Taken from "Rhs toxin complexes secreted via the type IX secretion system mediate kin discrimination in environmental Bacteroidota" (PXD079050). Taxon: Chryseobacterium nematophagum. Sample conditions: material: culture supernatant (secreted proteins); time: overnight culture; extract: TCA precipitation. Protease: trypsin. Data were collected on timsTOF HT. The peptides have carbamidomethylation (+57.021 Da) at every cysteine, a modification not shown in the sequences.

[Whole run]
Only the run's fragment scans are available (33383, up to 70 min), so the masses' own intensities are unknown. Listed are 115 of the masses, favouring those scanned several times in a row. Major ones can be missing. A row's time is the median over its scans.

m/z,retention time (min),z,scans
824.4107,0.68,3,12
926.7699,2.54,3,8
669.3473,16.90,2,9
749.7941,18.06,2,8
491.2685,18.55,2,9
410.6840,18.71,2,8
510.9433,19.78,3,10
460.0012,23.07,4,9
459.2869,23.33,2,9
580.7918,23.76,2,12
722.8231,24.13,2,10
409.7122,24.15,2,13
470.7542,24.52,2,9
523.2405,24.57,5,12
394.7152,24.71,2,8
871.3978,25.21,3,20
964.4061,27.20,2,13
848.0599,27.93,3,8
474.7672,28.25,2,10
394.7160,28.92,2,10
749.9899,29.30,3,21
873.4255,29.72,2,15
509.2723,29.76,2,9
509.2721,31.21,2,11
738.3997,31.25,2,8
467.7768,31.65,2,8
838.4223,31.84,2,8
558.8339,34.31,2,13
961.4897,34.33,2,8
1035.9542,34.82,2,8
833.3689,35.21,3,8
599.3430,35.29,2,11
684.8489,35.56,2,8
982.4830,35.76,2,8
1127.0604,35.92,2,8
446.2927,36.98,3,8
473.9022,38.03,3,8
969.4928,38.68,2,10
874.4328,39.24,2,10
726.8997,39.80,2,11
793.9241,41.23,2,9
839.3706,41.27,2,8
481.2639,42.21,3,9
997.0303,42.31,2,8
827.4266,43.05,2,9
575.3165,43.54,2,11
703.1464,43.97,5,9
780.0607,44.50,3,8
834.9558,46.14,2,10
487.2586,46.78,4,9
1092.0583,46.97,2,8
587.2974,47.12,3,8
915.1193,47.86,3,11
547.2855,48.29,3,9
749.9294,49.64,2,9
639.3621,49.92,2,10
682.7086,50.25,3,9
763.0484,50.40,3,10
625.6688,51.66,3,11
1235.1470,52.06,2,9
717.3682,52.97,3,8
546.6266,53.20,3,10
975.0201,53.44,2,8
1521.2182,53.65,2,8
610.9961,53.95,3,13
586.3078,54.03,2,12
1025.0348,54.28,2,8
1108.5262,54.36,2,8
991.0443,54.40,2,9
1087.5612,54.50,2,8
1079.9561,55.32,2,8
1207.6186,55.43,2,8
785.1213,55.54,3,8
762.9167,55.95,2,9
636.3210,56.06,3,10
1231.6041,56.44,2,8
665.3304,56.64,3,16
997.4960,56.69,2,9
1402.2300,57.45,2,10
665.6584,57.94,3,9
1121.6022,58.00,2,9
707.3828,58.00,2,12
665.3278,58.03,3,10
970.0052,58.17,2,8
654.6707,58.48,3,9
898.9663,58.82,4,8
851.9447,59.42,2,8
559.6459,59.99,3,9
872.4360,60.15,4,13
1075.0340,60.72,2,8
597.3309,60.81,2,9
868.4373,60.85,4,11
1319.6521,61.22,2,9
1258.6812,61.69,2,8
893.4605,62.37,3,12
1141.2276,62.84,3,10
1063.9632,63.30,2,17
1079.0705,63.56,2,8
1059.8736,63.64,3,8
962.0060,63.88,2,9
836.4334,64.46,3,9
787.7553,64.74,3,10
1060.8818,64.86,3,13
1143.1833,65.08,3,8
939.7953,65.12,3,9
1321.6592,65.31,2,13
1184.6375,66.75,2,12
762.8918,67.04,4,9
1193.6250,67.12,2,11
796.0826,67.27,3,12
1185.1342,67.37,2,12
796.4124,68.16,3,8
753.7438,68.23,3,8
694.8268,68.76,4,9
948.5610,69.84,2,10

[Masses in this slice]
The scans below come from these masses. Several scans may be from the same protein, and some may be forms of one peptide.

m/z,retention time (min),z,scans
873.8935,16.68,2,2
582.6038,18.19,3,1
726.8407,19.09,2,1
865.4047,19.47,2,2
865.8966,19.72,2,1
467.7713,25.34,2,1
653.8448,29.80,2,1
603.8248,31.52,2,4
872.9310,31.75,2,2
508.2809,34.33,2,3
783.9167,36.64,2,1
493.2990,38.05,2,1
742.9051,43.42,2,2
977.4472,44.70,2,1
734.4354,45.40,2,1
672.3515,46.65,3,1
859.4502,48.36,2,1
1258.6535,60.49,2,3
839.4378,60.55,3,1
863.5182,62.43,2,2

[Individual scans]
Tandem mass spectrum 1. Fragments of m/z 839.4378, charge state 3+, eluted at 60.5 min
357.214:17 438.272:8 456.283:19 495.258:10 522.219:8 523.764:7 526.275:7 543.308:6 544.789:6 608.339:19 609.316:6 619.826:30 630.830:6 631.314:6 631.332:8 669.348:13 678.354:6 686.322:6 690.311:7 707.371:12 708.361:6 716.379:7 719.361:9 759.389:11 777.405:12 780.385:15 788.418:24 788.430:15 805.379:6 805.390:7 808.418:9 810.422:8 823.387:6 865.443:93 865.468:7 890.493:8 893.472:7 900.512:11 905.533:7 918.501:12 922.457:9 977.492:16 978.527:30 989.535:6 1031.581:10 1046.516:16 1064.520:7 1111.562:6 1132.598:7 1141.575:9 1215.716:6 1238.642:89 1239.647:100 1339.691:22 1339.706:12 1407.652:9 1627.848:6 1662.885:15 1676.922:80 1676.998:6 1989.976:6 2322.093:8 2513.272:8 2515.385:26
Annotated peaks: y11 M+1 1239.647, y8 865.443, y11 1238.642, y9 978.527, y11²⁺ 619.826, y12 1339.691, y5 608.339, b5 456.283, b4 357.214, b11-H2O 1046.516, b10 977.492, b8 759.389, y4 495.258, y10 1141.575, y7 808.418, b5-H2O 438.272, b11 1064.520, b6 543.308, int(PYLGAE) 631.314
Peptide matches:
  TAALVSTDFASITPYLGAELGYQK 99%
Source protein: PorV/PorQ family protein (D1631_04900, A0A3M7LFF3)

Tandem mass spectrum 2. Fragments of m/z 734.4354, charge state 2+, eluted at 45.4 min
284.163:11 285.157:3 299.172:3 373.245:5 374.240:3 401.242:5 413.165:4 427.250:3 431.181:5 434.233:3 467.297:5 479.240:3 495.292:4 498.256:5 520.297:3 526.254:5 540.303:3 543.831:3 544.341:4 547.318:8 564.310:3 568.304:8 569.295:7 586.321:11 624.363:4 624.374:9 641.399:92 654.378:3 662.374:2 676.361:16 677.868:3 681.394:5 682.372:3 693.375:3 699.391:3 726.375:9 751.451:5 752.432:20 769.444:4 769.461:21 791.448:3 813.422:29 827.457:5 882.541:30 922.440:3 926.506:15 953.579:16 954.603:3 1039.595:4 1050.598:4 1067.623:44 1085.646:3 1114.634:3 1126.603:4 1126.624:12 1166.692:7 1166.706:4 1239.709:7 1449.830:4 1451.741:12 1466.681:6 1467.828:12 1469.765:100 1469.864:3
Annotated peaks: y6 641.399, y10 1067.623, y8 882.541, y7 769.461, y7-NH3 752.432, y9 953.579, b3-H2O 284.163, b6 586.321, y6-NH3 624.374, b6-H2O 568.304, b6-NH3 569.295, y11 1166.692, a4 373.245, b7-H2O 681.394, b5-NH3 498.256, b4 401.242, b8 827.457, int(PGLNL) 495.292, y5 544.341, y10-NH3 1050.598, int(NAL) 299.172, int(VNA) 285.157, b7-NH3 682.372, y3 374.240
Peptide matches:
  STLVNALQPGLNLK 99%
Source protein: Small ribosomal subunit biogenesis GTPase RsgA (rsgA, A0A3M7LAT4)

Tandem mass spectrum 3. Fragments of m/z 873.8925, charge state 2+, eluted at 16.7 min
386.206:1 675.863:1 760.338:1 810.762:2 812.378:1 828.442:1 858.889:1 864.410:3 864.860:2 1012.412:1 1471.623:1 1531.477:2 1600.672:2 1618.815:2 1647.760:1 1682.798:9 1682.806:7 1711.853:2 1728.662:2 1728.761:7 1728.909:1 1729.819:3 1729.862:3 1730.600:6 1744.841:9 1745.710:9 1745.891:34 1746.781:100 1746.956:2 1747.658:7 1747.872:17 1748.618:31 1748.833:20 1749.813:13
Annotated peaks: prec 1746.781, b13 1600.672, b12 1471.623, b6 760.338, b8 1012.412
Peptide matches:
  MQQKEDDHLAQM(ox)Q(deam)K 35%
  MQQKEDDHLAQ(deam)M(ox)QK 10%
The fragments leave the site open.
Source protein: DUF4890 domain-containing protein (D1632_04340, A0A3M7LFU1), if the peptide is right

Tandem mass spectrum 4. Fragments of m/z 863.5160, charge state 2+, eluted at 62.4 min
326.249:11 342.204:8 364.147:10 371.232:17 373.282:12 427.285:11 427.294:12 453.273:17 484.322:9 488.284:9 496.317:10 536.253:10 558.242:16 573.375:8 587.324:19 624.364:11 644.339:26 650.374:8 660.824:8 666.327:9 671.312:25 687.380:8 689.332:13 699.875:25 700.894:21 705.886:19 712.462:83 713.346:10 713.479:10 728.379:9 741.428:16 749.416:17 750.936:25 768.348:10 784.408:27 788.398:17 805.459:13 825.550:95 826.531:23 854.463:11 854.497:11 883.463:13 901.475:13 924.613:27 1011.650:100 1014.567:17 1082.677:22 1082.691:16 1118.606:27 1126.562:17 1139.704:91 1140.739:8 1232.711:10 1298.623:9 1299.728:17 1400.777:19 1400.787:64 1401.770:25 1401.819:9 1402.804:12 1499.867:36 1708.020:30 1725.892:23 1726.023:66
Annotated peaks: y9 1011.650, y7 825.550, y11 1139.704, y6 712.462, prec 1726.023, y14 1499.867, y8 924.613, b8-H2O 784.408, b6 644.339, y13 M+1 1401.770, y10 1082.677, y13²⁺ 700.894, y13 1400.777, b5 587.324, y12 1299.728, int(ASVL) 371.232, b10 1014.567, int(LPLE) 453.273, y14-H2O²⁺ 741.428, b9-H2O 883.463, b9 901.475, b4 427.294, y3 373.282, prec-H2O²⁺ 854.497, b3 326.249, y4-H2O 484.322, y12²⁺ 650.374
Peptide matches:
  ILVTCGASVLPLELLK 99%
Source protein: Protein-L-isoaspartate O-methyltransferase (D1632_12915, A0A3M7LAM2)

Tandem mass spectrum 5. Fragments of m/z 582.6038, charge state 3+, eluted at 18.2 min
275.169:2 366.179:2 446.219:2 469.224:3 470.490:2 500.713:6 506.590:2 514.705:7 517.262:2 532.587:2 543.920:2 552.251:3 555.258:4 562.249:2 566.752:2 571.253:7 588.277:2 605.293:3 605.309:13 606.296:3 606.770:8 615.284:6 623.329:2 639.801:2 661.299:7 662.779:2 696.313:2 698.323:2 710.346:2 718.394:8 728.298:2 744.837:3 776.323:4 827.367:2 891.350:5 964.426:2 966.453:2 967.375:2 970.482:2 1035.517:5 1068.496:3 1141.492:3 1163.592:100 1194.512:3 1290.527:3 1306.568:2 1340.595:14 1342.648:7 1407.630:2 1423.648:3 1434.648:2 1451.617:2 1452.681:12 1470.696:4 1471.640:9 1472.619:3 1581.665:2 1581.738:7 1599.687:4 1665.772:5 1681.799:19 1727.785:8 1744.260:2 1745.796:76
Annotated peaks: prec 1745.796, b11 1340.595, y5 605.309, y12-H2O 1452.681, b12 1471.640, y6 718.394, b10²⁺ 606.770, y11 1342.648, b9²⁺ 571.253, b8²⁺ 514.705, y13-NH3 1581.738, b5 661.299, b7 891.350, b13 1599.687, y12 1470.696, b6 776.323, b9 1141.492, y9-NH3 1068.496, b10-H2O 1194.512, b9-H2O²⁺ 562.249, y8 970.482, b13-H2O 1581.665, int(DHL) 366.179, y5-NH3 588.277, y2 275.169, b12-CH4SO 1407.630
Peptide matches:
  M(ox)QQKEDDHLAQMQK 99%
Source protein: DUF4890 domain-containing protein (D1632_04340, A0A3M7LFU1)

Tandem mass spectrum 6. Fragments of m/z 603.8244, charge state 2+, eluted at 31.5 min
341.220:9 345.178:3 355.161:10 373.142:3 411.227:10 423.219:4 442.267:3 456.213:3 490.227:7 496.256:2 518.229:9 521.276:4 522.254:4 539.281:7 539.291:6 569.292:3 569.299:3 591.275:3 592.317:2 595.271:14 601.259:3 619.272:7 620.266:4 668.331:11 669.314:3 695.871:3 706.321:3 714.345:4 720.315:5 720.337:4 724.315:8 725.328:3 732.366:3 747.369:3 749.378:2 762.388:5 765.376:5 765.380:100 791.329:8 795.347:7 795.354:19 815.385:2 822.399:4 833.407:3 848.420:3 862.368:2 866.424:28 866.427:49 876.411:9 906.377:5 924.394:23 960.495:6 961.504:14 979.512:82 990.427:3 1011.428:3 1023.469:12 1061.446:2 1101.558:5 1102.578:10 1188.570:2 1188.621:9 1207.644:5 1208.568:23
Annotated peaks: y8 979.512, y7 866.424, y8-H2O 961.504, y5 668.331, int(PEQ) 355.161, y3 411.227, b3 341.220, int(PEQY) 518.229, y4 539.281, int(PEQYT) 619.272, y6 765.376, y4-NH3 522.254, y4-H2O 521.276, b4 442.267, y6-H2O 747.369, y7-H2O 848.420, int(TPEQ) 456.213
Peptide matches:
  NILTPEQYTK 99%
Source protein: DUF4890 domain-containing protein (D1632_04340, A0A3M7LFU1)
Apparently also in the isolation window: ALVEAEGDFEK (2+, m/z 604.30): y5 595.271, y6 724.315, y7 795.354, y8 924.394, y9 1023.469

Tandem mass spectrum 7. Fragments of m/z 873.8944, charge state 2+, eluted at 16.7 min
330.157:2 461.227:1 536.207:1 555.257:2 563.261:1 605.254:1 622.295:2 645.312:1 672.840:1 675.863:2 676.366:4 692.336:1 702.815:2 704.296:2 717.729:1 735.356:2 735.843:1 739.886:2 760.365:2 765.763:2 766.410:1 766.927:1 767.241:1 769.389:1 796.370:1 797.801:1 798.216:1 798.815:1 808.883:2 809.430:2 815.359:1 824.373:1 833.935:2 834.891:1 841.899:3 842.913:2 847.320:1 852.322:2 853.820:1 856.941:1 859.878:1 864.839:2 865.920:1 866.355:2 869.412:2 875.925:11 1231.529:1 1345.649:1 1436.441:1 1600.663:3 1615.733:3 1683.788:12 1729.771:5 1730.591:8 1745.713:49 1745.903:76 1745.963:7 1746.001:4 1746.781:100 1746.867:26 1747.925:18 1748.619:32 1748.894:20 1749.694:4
Annotated peaks: -
Peptide matches: unidentified

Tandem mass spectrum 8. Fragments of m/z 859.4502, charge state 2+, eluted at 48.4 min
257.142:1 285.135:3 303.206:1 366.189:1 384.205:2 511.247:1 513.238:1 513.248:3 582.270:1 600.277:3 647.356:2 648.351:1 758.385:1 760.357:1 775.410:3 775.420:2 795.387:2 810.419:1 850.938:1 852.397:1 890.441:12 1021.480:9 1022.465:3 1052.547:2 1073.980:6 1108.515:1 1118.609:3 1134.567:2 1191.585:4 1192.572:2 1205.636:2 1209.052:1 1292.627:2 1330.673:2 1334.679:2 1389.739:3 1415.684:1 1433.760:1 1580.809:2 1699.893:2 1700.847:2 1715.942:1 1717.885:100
Annotated peaks: prec 1717.885, b2 285.135, y10 1118.609, b5 600.277, b4 513.248, b3 384.205, y12 1334.679, y11 1205.636, y14 1580.809, b9 1052.547, y7 795.387, y13 1433.760, b3-H2O 366.189, prec-NH3²⁺ 850.938, b12 1415.684, a2 257.142, b5-H2O 582.270, b7 810.419, y3 303.206
Peptide matches:
  HFVESPLLESFEVGK 99%
Source protein: DUF4241 domain-containing protein (D1632_06435, A0A3M7LF74)

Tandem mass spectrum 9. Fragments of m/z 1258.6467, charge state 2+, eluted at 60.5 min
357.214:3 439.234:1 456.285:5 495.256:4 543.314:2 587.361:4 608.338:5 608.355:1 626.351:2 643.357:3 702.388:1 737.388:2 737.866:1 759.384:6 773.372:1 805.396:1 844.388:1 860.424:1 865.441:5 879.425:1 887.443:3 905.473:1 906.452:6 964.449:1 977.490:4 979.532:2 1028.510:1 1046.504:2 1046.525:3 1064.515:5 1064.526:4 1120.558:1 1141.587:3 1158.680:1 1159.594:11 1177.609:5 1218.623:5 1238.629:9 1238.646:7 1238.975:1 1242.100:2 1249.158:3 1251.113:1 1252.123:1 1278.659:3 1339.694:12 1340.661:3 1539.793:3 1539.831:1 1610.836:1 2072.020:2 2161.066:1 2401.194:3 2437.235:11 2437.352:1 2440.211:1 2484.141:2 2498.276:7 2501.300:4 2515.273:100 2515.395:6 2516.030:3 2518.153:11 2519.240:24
The same neutral mass as scan 1, at another charge and at about the same time. Shared peaks include scan 1's b10, b11, y4, y5, y8, y10, y11 and y12.
Annotated peaks: y12 1339.694, b12-H2O 1159.594, y11 1238.646, b9 906.452, b8 759.384, y8 865.441, b12 1177.609, b5 456.285, y5 608.338, b11 1064.526, b10 977.490, y4 495.256, b13 1278.659, y14 1539.793, b4 357.214, y10 1141.587, b11-H2O 1046.525, b6 543.314, y6 737.388, b7-H2O 626.351, y15 1610.836
Peptide matches:
  TAALVSTDFASITPYLGAELGYQK 99%
Source protein: PorV/PorQ family protein (D1631_04900, A0A3M7LFF3)

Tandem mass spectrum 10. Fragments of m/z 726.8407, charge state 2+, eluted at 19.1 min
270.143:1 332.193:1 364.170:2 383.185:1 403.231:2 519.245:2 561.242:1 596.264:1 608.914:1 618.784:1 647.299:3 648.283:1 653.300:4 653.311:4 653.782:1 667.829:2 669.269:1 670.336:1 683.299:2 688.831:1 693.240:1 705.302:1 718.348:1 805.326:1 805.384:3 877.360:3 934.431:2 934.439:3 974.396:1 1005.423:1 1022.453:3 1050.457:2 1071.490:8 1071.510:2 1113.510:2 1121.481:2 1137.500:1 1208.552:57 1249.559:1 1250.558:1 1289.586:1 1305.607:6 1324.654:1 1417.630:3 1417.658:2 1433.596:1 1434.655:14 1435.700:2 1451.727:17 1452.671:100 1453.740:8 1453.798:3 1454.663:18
Annotated peaks: prec 1452.671, y10 1208.552, y9 1071.490, y11 1305.607, y11²⁺ 653.300, y7 805.384, a8 1022.453, y4 403.231, b3-H2O 364.170, y8 934.431, b9 1121.481, b4 519.245, b8 1050.457, b10 M+1 1250.558, y3 332.193, b5 648.283, b11²⁺ 653.782, b9²⁺ 561.242, y10-NH3²⁺ 596.264, b10 1249.559
Peptide matches:
  FPHHECEIAQGK 99%
Source protein: Cysteine--tRNA ligase (cysS, A0A3M7TCP4)

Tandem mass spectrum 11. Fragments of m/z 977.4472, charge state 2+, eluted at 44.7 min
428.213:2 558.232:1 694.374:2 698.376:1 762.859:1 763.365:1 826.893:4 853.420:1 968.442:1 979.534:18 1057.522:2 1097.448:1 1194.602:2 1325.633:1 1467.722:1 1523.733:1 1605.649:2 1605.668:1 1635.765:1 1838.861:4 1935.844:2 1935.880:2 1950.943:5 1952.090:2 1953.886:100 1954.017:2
Annotated peaks: prec 1953.886, y15²⁺ 826.893, y16 1838.861, y10 1194.602, y9 1057.522, y6 694.374, b14-H2O 1605.649, y15-NH3 1635.765, b10 1097.448, y13 1467.722, b5 558.232, y14²⁺ M+1 763.365, prec-H2O²⁺ 968.442, y14²⁺ 762.859, y11 1325.633
Peptide matches:
  DWQGAAMHAEYFESIAK 90%
Source protein: PorV/PorQ family protein (D1631_04900, A0A3M7LFF3)

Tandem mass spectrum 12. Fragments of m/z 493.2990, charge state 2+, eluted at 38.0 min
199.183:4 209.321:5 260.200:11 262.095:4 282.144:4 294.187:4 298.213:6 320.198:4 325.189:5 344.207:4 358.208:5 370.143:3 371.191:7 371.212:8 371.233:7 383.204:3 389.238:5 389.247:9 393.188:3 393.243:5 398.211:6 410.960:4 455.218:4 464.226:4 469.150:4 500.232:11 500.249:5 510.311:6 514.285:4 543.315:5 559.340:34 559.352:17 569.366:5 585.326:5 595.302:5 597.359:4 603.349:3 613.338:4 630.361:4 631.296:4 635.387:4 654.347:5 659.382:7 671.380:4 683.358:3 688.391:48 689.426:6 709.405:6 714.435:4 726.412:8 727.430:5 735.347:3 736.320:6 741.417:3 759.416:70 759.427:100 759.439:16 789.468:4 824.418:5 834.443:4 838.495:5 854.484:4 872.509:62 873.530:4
Annotated peaks: y7 759.427, y8 872.509, y6 688.391, y5 559.340, y2 260.200, y7-H2O²⁺ 371.212, b7 726.412, int(LAEG) 371.191, y3-H2O 371.233, b3 298.213, a6 569.366, y3 389.238, a2 199.183, y8-H2O 854.484, b6 597.359, y7-H2O 741.417
Peptide matches:
  LLAEGIELK 99%
Source protein: Cysteine--tRNA ligase (cysS, A0A3M7TCP4)

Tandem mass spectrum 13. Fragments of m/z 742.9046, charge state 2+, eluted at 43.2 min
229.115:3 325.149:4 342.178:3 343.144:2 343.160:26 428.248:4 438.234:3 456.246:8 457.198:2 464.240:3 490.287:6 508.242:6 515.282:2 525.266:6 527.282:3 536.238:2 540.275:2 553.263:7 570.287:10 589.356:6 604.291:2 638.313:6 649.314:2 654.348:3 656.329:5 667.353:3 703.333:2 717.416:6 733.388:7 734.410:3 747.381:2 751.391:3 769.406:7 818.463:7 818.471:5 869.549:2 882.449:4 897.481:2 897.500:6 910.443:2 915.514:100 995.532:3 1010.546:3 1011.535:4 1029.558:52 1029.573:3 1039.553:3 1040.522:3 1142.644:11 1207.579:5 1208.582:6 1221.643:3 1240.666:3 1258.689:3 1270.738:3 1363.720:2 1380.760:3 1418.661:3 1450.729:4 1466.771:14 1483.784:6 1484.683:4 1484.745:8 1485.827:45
Annotated peaks: y8 915.514, y9 1029.558, b3 343.160, y10 1142.644, b5 570.287, b4 456.246, b5-NH3 553.263, y7 818.463, y6 717.416, y8-H2O 897.500, y4 490.287, y5 589.356, b11-NH3 1208.582, int(PTQVTQ(deam)) 656.329, b3-H2O 325.149, a4 428.248, b2 229.115, int(NLN) 342.178, b4-H2O 438.234, int(PTQVT) 527.282, y9²⁺ 515.282
Peptide matches:
  DLNLNPTQVTQ(deam)IK 95%
Source protein: DUF4890 domain-containing protein (D1632_04340, A0A3M7LFU1)

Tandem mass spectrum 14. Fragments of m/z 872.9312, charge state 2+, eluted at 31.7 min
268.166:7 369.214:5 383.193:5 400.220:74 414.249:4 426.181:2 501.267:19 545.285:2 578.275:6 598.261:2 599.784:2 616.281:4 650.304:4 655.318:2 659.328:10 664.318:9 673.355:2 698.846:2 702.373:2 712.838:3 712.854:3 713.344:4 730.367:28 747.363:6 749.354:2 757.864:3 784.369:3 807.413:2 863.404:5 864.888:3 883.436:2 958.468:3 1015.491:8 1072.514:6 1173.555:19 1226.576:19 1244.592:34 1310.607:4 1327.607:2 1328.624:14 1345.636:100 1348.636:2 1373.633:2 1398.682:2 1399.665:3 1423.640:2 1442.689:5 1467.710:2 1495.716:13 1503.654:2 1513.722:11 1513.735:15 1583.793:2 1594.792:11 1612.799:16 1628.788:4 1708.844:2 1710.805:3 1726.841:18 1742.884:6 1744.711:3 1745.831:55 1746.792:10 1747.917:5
Annotated peaks: b13 1345.636, y4 400.220, b12 1244.592, b7 730.367, b12-H2O 1226.576, b11 1173.555, y5 501.267, b16 1612.799, b13-NH3 1328.624, b15-H2O 1495.716, b15 1513.722, b16-H2O 1594.792, b6 659.328, b13-H2O²⁺ 664.318, y10 1015.491, int(PAV) 268.166, b10 1072.514, b11-H2O²⁺ 578.275, int(TPAV) 369.214, y4-NH3 383.193, b14 1442.689, b7-NH3 713.344, int(PMNTAT) 616.281, b4 414.249, b9 958.468, b14-H2O²⁺ 712.838, y7 673.355, b5 545.285, a7 702.373
Peptide matches:
  RGTVMNAPMNTATPAVN 99%
Source protein: DUF4890 domain-containing protein (D1632_04340, A0A3M7LFU1)

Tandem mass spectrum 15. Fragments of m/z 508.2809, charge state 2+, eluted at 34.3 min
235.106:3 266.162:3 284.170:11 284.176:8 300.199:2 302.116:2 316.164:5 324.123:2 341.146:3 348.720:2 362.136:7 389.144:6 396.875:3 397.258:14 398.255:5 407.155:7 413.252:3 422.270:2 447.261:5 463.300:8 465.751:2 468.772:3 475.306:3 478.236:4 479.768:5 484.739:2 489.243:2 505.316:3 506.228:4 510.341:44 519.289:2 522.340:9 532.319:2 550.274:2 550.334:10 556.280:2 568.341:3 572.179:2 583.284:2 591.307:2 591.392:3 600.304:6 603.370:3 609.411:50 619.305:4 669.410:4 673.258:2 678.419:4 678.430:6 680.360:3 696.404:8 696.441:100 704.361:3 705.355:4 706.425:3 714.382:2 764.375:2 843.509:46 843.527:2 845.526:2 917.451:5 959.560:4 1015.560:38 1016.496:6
Annotated peaks: y6 696.441, y5 609.411, y7 843.509, y4 510.341, prec 1015.560, y3 397.258, y2 284.170, int(VLLH) 463.300, b4 407.155, b4-H2O 389.144, y6-H2O 678.430, y8²⁺ 479.768, int(FSVL) 447.261, b6 619.305, b5 506.228, y7-H2O²⁺ 413.252, y2-H2O 266.162, int(FS) 235.106, b3-H2O 302.116, b7-H2O 714.382, y6²⁺ 348.720
Peptide matches:
  GDFSVLLHK 99%
Source protein: DUF4241 domain-containing protein (D1632_06435, A0A3M7LF74)

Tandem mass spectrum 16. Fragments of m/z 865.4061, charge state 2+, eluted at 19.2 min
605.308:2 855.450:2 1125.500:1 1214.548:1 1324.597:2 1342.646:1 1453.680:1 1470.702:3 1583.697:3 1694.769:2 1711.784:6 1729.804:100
Relative to scan 5, this peptide measures about 15.99 Da lighter. The peaks in common include that scan's y5, y11 and y12. Shifted by that mass: that scan's b9 to 1125.500, b11 to 1324.597, b13 to 1583.697.
Annotated peaks: prec 1729.804, y12 1470.702, b13 1583.697, y5 605.308, y7 855.450, b11 1324.597, y11 1342.646, y12-NH3 1453.680, y10 1214.548, b9 1125.500
Peptide matches:
  MQQKEDDHLAQMQK 90%
Source protein: DUF4890 domain-containing protein (D1632_04340, A0A3M7LFU1)

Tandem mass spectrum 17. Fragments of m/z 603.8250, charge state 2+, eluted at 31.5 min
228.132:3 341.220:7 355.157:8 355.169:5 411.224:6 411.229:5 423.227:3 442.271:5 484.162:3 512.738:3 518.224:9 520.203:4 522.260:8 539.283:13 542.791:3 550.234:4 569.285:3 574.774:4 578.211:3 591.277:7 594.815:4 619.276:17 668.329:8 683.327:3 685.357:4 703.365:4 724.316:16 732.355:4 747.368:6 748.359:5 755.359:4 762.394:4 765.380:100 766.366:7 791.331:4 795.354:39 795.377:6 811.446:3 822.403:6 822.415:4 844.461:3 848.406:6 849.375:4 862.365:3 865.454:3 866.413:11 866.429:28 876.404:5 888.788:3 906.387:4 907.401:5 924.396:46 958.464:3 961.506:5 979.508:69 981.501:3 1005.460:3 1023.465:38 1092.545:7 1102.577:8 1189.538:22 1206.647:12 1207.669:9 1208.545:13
Same precursor as scan 6 and at about the same time. The peaks in common include that scan's b3, b4, y3, y4, y5, y6, y7 and y8.
Annotated peaks: y6 765.380, y8 979.508, y7 866.429, int(PEQYT) 619.276, y4 539.283, prec 1206.647, int(PEQY) 518.224, y5 668.329, y4-NH3 522.260, b3 341.220, y3 411.224, y6-H2O 747.368, y7-H2O 848.406, y6-NH3 748.359, b4 442.271, y8-H2O 961.506, prec-H2O²⁺ 594.815, b2 228.132
Peptide matches:
  NILTPEQYTK 99%
Source protein: DUF4890 domain-containing protein (D1632_04340, A0A3M7LFU1)
Apparently also in the isolation window: ALVEAEGDFEK (2+, m/z 604.30): y3 423.227, y6 724.316, y7 795.354, y8 924.396, y9 1023.465

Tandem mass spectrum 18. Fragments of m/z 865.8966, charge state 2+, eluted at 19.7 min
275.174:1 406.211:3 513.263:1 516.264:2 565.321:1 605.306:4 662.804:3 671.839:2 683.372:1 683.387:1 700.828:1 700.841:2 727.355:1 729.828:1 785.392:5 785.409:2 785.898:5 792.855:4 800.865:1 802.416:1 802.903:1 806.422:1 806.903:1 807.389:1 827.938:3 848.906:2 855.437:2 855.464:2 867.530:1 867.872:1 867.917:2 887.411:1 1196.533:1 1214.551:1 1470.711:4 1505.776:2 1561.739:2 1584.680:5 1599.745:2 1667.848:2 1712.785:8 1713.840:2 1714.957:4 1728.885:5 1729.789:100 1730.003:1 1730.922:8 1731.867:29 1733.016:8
Against scan 16, the neutral mass is about 0.98 Da heavier. Recurring here: that scan's y5, y7, y10 and y12. Shifted by that mass: that scan's b13 to 1584.680.
Annotated peaks: b13 1584.680, y12 1470.711, y5 605.306, b13²⁺ 792.855, y3 406.211, y13 1599.745, y4-H2O 516.264, y7 855.464, y10 1214.551, y10-H2O 1196.533, y12-NH3²⁺ 727.355, y2 275.174
Peptide matches:
  MQ(deam)QKEDDHLAQMQK 80%
  MQQ(deam)KEDDHLAQMQK 5%
The fragments leave the site open.
Source protein: DUF4890 domain-containing protein (D1632_04340, A0A3M7LFU1)

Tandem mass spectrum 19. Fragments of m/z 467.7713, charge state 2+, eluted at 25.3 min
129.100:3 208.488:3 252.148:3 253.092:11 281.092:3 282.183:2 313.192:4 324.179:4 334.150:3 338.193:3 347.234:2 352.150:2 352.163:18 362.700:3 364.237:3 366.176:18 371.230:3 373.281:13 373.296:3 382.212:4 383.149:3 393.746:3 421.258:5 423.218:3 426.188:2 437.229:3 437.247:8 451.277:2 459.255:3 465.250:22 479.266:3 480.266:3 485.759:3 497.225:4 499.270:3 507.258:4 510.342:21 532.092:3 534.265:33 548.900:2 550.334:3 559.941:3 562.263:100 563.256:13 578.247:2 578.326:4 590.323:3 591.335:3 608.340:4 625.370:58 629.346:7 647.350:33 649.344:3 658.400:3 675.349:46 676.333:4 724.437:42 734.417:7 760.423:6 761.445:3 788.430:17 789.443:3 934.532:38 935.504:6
Annotated peaks: -
Peptide matches: none found

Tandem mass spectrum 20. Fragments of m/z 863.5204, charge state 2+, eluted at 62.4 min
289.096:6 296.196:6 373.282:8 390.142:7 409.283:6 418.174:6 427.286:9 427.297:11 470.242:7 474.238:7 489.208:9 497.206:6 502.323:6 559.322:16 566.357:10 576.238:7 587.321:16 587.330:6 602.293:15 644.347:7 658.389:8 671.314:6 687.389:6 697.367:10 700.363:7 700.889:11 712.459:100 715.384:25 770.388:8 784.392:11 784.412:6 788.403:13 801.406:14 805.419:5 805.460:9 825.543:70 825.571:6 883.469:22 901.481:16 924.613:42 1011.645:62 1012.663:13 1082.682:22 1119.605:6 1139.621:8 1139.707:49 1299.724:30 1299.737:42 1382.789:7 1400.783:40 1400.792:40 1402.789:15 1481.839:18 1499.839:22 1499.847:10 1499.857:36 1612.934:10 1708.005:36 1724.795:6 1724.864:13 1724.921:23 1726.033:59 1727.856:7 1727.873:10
The same precursor as scan 4 and at about the same time. Recurring here: that scan's y8, y9, y10, y11, y12, y13, y13²⁺ and y14.
Annotated peaks: y6 712.459, y7 825.543, y9 1011.645, y11 1139.707, y8 924.613, y12 1299.737, y13 1400.783, b7 715.384, b9-H2O 883.469, y10 1082.682, y14-H2O 1481.839, b9 901.481, b5 587.321, y13²⁺ 700.889, b4 427.297, int(PLELL) 566.357, y15 1612.934, y14 1499.847, b7-H2O 697.367, y3 373.282, int(TCGA) 390.142, y13-H2O 1382.789, b6 644.347, int(LVTC) 474.238, y4 502.323, b4-H2O 409.283, int(VTCG) 418.174, int(CGA) 289.096, b8-H2O 784.412, a7 687.389
Peptide matches:
  ILVTCGASVLPLELLK 99%
Source protein: Protein-L-isoaspartate O-methyltransferase (D1632_12915, A0A3M7LAM2)

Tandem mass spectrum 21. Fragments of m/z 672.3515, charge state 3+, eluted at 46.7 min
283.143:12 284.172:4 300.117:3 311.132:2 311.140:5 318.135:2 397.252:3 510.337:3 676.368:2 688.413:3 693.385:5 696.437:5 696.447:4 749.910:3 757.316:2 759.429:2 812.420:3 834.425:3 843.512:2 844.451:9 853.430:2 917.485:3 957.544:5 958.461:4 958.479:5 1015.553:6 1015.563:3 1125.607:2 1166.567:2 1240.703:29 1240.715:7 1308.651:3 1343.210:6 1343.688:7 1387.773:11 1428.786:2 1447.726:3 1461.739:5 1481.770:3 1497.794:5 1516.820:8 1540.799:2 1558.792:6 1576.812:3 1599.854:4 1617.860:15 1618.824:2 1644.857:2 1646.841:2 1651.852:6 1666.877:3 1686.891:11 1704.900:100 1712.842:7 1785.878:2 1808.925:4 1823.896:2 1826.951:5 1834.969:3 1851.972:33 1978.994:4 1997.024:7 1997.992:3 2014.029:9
Against scan 15, this peptide measures about 999.49 Da heavier. Recurring here: scan 15's y2, y3, y4, y6 and y7.
Annotated peaks: y15 1704.900, y16 1851.972, y11 1240.703, y14 1617.860, a2 283.143, y15-H2O 1686.891, y12 1387.773, y15-NH3²⁺ 844.451, y13 1516.820, y9 1015.553, b2 311.140, y6 696.437, y14-H2O 1599.854, y2 284.172, y4 510.337, y16-H2O²⁺ 917.485, y16-NH3 1834.969, y13-H2O²⁺ 749.910, y3 397.252, y7 843.512, b6-H2O 757.316
Peptide matches:
  YFSTEFPKGDFSVLLHK 99%
Source protein: DUF4241 domain-containing protein (D1632_06435, A0A3M7LF74)

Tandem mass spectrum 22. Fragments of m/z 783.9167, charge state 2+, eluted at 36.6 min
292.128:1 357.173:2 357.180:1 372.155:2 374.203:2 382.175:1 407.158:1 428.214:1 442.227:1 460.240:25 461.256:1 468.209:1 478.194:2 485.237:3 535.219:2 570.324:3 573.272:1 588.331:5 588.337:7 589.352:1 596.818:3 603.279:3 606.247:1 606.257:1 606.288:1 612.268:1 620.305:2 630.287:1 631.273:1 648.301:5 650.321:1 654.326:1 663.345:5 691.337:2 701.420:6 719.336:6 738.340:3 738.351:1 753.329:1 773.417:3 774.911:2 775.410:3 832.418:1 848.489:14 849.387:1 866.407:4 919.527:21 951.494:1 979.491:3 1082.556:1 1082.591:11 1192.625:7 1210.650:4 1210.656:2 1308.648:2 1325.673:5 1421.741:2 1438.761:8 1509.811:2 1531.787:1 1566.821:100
Annotated peaks: prec 1566.821, y4 460.240, y8 919.527, y7 848.489, y9 1082.591, y12 1438.761, y5 588.337, y6 701.420, b7 719.336, y11²⁺ 663.345, b6 648.301, y11 1325.673, y10 1210.650, b8 866.407, b5 485.237, y5-H2O 570.324, prec-H2O²⁺ M+1 775.410, y10-H2O²⁺ 596.818, b9 979.491, y11-NH3 1308.648, int(DQYA) 478.194, prec-H2O²⁺ 774.911, y13 1509.811, y12-NH3 1421.741, a6 620.305, b6-NH3 631.273, a9 951.494, b6-H2O 630.287, y4-H2O 442.227, b5-NH3 468.209, b4 357.180, int(DQY) 407.158, int(QY) 292.128, int(YAF) 382.175, b8-NH3 849.387, int(AIDQ) 428.214
Peptide matches:
  GAIDQYAFLKPSEK 99%
Source protein: DUF4241 domain-containing protein (D1632_06435, A0A3M7LF74)

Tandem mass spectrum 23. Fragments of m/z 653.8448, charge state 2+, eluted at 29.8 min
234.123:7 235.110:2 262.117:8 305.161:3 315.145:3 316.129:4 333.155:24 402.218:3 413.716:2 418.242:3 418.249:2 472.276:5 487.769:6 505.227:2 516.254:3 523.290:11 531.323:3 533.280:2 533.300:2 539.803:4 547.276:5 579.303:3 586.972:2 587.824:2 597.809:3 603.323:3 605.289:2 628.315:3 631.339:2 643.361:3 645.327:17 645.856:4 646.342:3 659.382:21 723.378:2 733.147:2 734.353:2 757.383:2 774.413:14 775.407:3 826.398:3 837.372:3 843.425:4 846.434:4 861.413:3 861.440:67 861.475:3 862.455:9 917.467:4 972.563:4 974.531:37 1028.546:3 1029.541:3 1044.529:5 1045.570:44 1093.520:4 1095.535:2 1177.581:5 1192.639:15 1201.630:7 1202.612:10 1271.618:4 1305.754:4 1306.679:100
Annotated peaks: prec 1306.679, y7 861.440, y9 1045.570, y8 974.531, b3 333.155, y5 659.382, prec-NH3²⁺ 645.327, y10 1192.639, y6 774.413, y9²⁺ 523.290, b2 262.117, a2 234.123, y8²⁺ 487.769, b3-NH3 316.129, y7-H2O 843.425, y3 418.242, y4 531.323, y9-NH3 M+1 1029.541, b3-H2O 315.145, b5-NH3 516.254, a3 305.161, y9-NH3 1028.546, b5 533.280, y6-NH3 757.383, y10-H2O²⁺ 587.824
Peptide matches:
  NFALSDQIRDK 99%
Source protein: Cysteine--tRNA ligase (cysS, A0A3M7TCP4)

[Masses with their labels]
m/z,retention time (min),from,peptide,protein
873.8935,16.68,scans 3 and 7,MQQKEDDHLAQM(ox)Q(deam)K (only a guess),"DUF4890 domain-containing protein (A0A3M7LFU1), if the peptide is right"
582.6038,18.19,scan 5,M(ox)QQKEDDHLAQMQK,DUF4890 domain-containing protein (A0A3M7LFU1)
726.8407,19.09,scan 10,FPHHECEIAQGK,cysS
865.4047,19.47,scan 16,MQQKEDDHLAQMQK,DUF4890 domain-containing protein (A0A3M7LFU1)
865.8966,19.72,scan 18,MQ(deam)QKEDDHLAQMQK (site uncertain),DUF4890 domain-containing protein (A0A3M7LFU1)
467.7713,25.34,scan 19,unknown,-
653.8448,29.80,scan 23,NFALSDQIRDK,cysS
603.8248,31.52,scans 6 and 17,NILTPEQYTK,DUF4890 domain-containing protein (A0A3M7LFU1)
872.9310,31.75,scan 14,RGTVMNAPMNTATPAVN,DUF4890 domain-containing protein (A0A3M7LFU1)
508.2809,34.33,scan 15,GDFSVLLHK,DUF4241 domain-containing protein (A0A3M7LF74)
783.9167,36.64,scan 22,GAIDQYAFLKPSEK,DUF4241 domain-containing protein (A0A3M7LF74)
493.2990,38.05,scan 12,LLAEGIELK,cysS
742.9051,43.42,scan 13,DLNLNPTQVTQ(deam)IK,DUF4890 domain-containing protein (A0A3M7LFU1)
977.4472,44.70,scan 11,DWQGAAMHAEYFESIAK,PorV/PorQ family protein (A0A3M7LFF3)
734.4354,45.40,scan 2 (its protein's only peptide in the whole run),STLVNALQPGLNLK,rsgA (rests on one peptide)
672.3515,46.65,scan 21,YFSTEFPKGDFSVLLHK,DUF4241 domain-containing protein (A0A3M7LF74)
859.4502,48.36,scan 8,HFVESPLLESFEVGK,DUF4241 domain-containing protein (A0A3M7LF74)
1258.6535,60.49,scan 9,TAALVSTDFASITPYLGAELGYQK,PorV/PorQ family protein (A0A3M7LFF3)
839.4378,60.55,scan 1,TAALVSTDFASITPYLGAELGYQK,PorV/PorQ family protein (A0A3M7LFF3)
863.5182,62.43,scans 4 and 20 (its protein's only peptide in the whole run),ILVTCGASVLPLELLK,Protein-L-isoaspartate O-methyltransferase (A0A3M7LAM2) (rests on one peptide)

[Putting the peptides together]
- Scans 1, 9 and 11: 2 peptides of PorV/PorQ family protein (D1631_04900, A0A3M7LFF3). These scans cover residues 68-84 and 265-288 of its 360 residues.
- Scans 5, 6, 13, 14, 16, 17 and 18: 4 peptides of DUF4890 domain-containing protein (D1632_04340, A0A3M7LFU1). These scans cover residues 38-64, 105-114 and 135-151 of its 151 residues. Scan 3 may belong here too.
- Scans 8, 15, 21 and 22: 4 peptides of DUF4241 domain-containing protein (D1632_06435, A0A3M7LF74). These scans cover residues 14-28, 49-65 and 158-171 of its 211 residues.
- Scans 10, 12 and 23: 3 peptides of Cysteine--tRNA ligase (cysS, A0A3M7TCP4). These scans cover residues 248-259 and 458-477 of its 488 residues.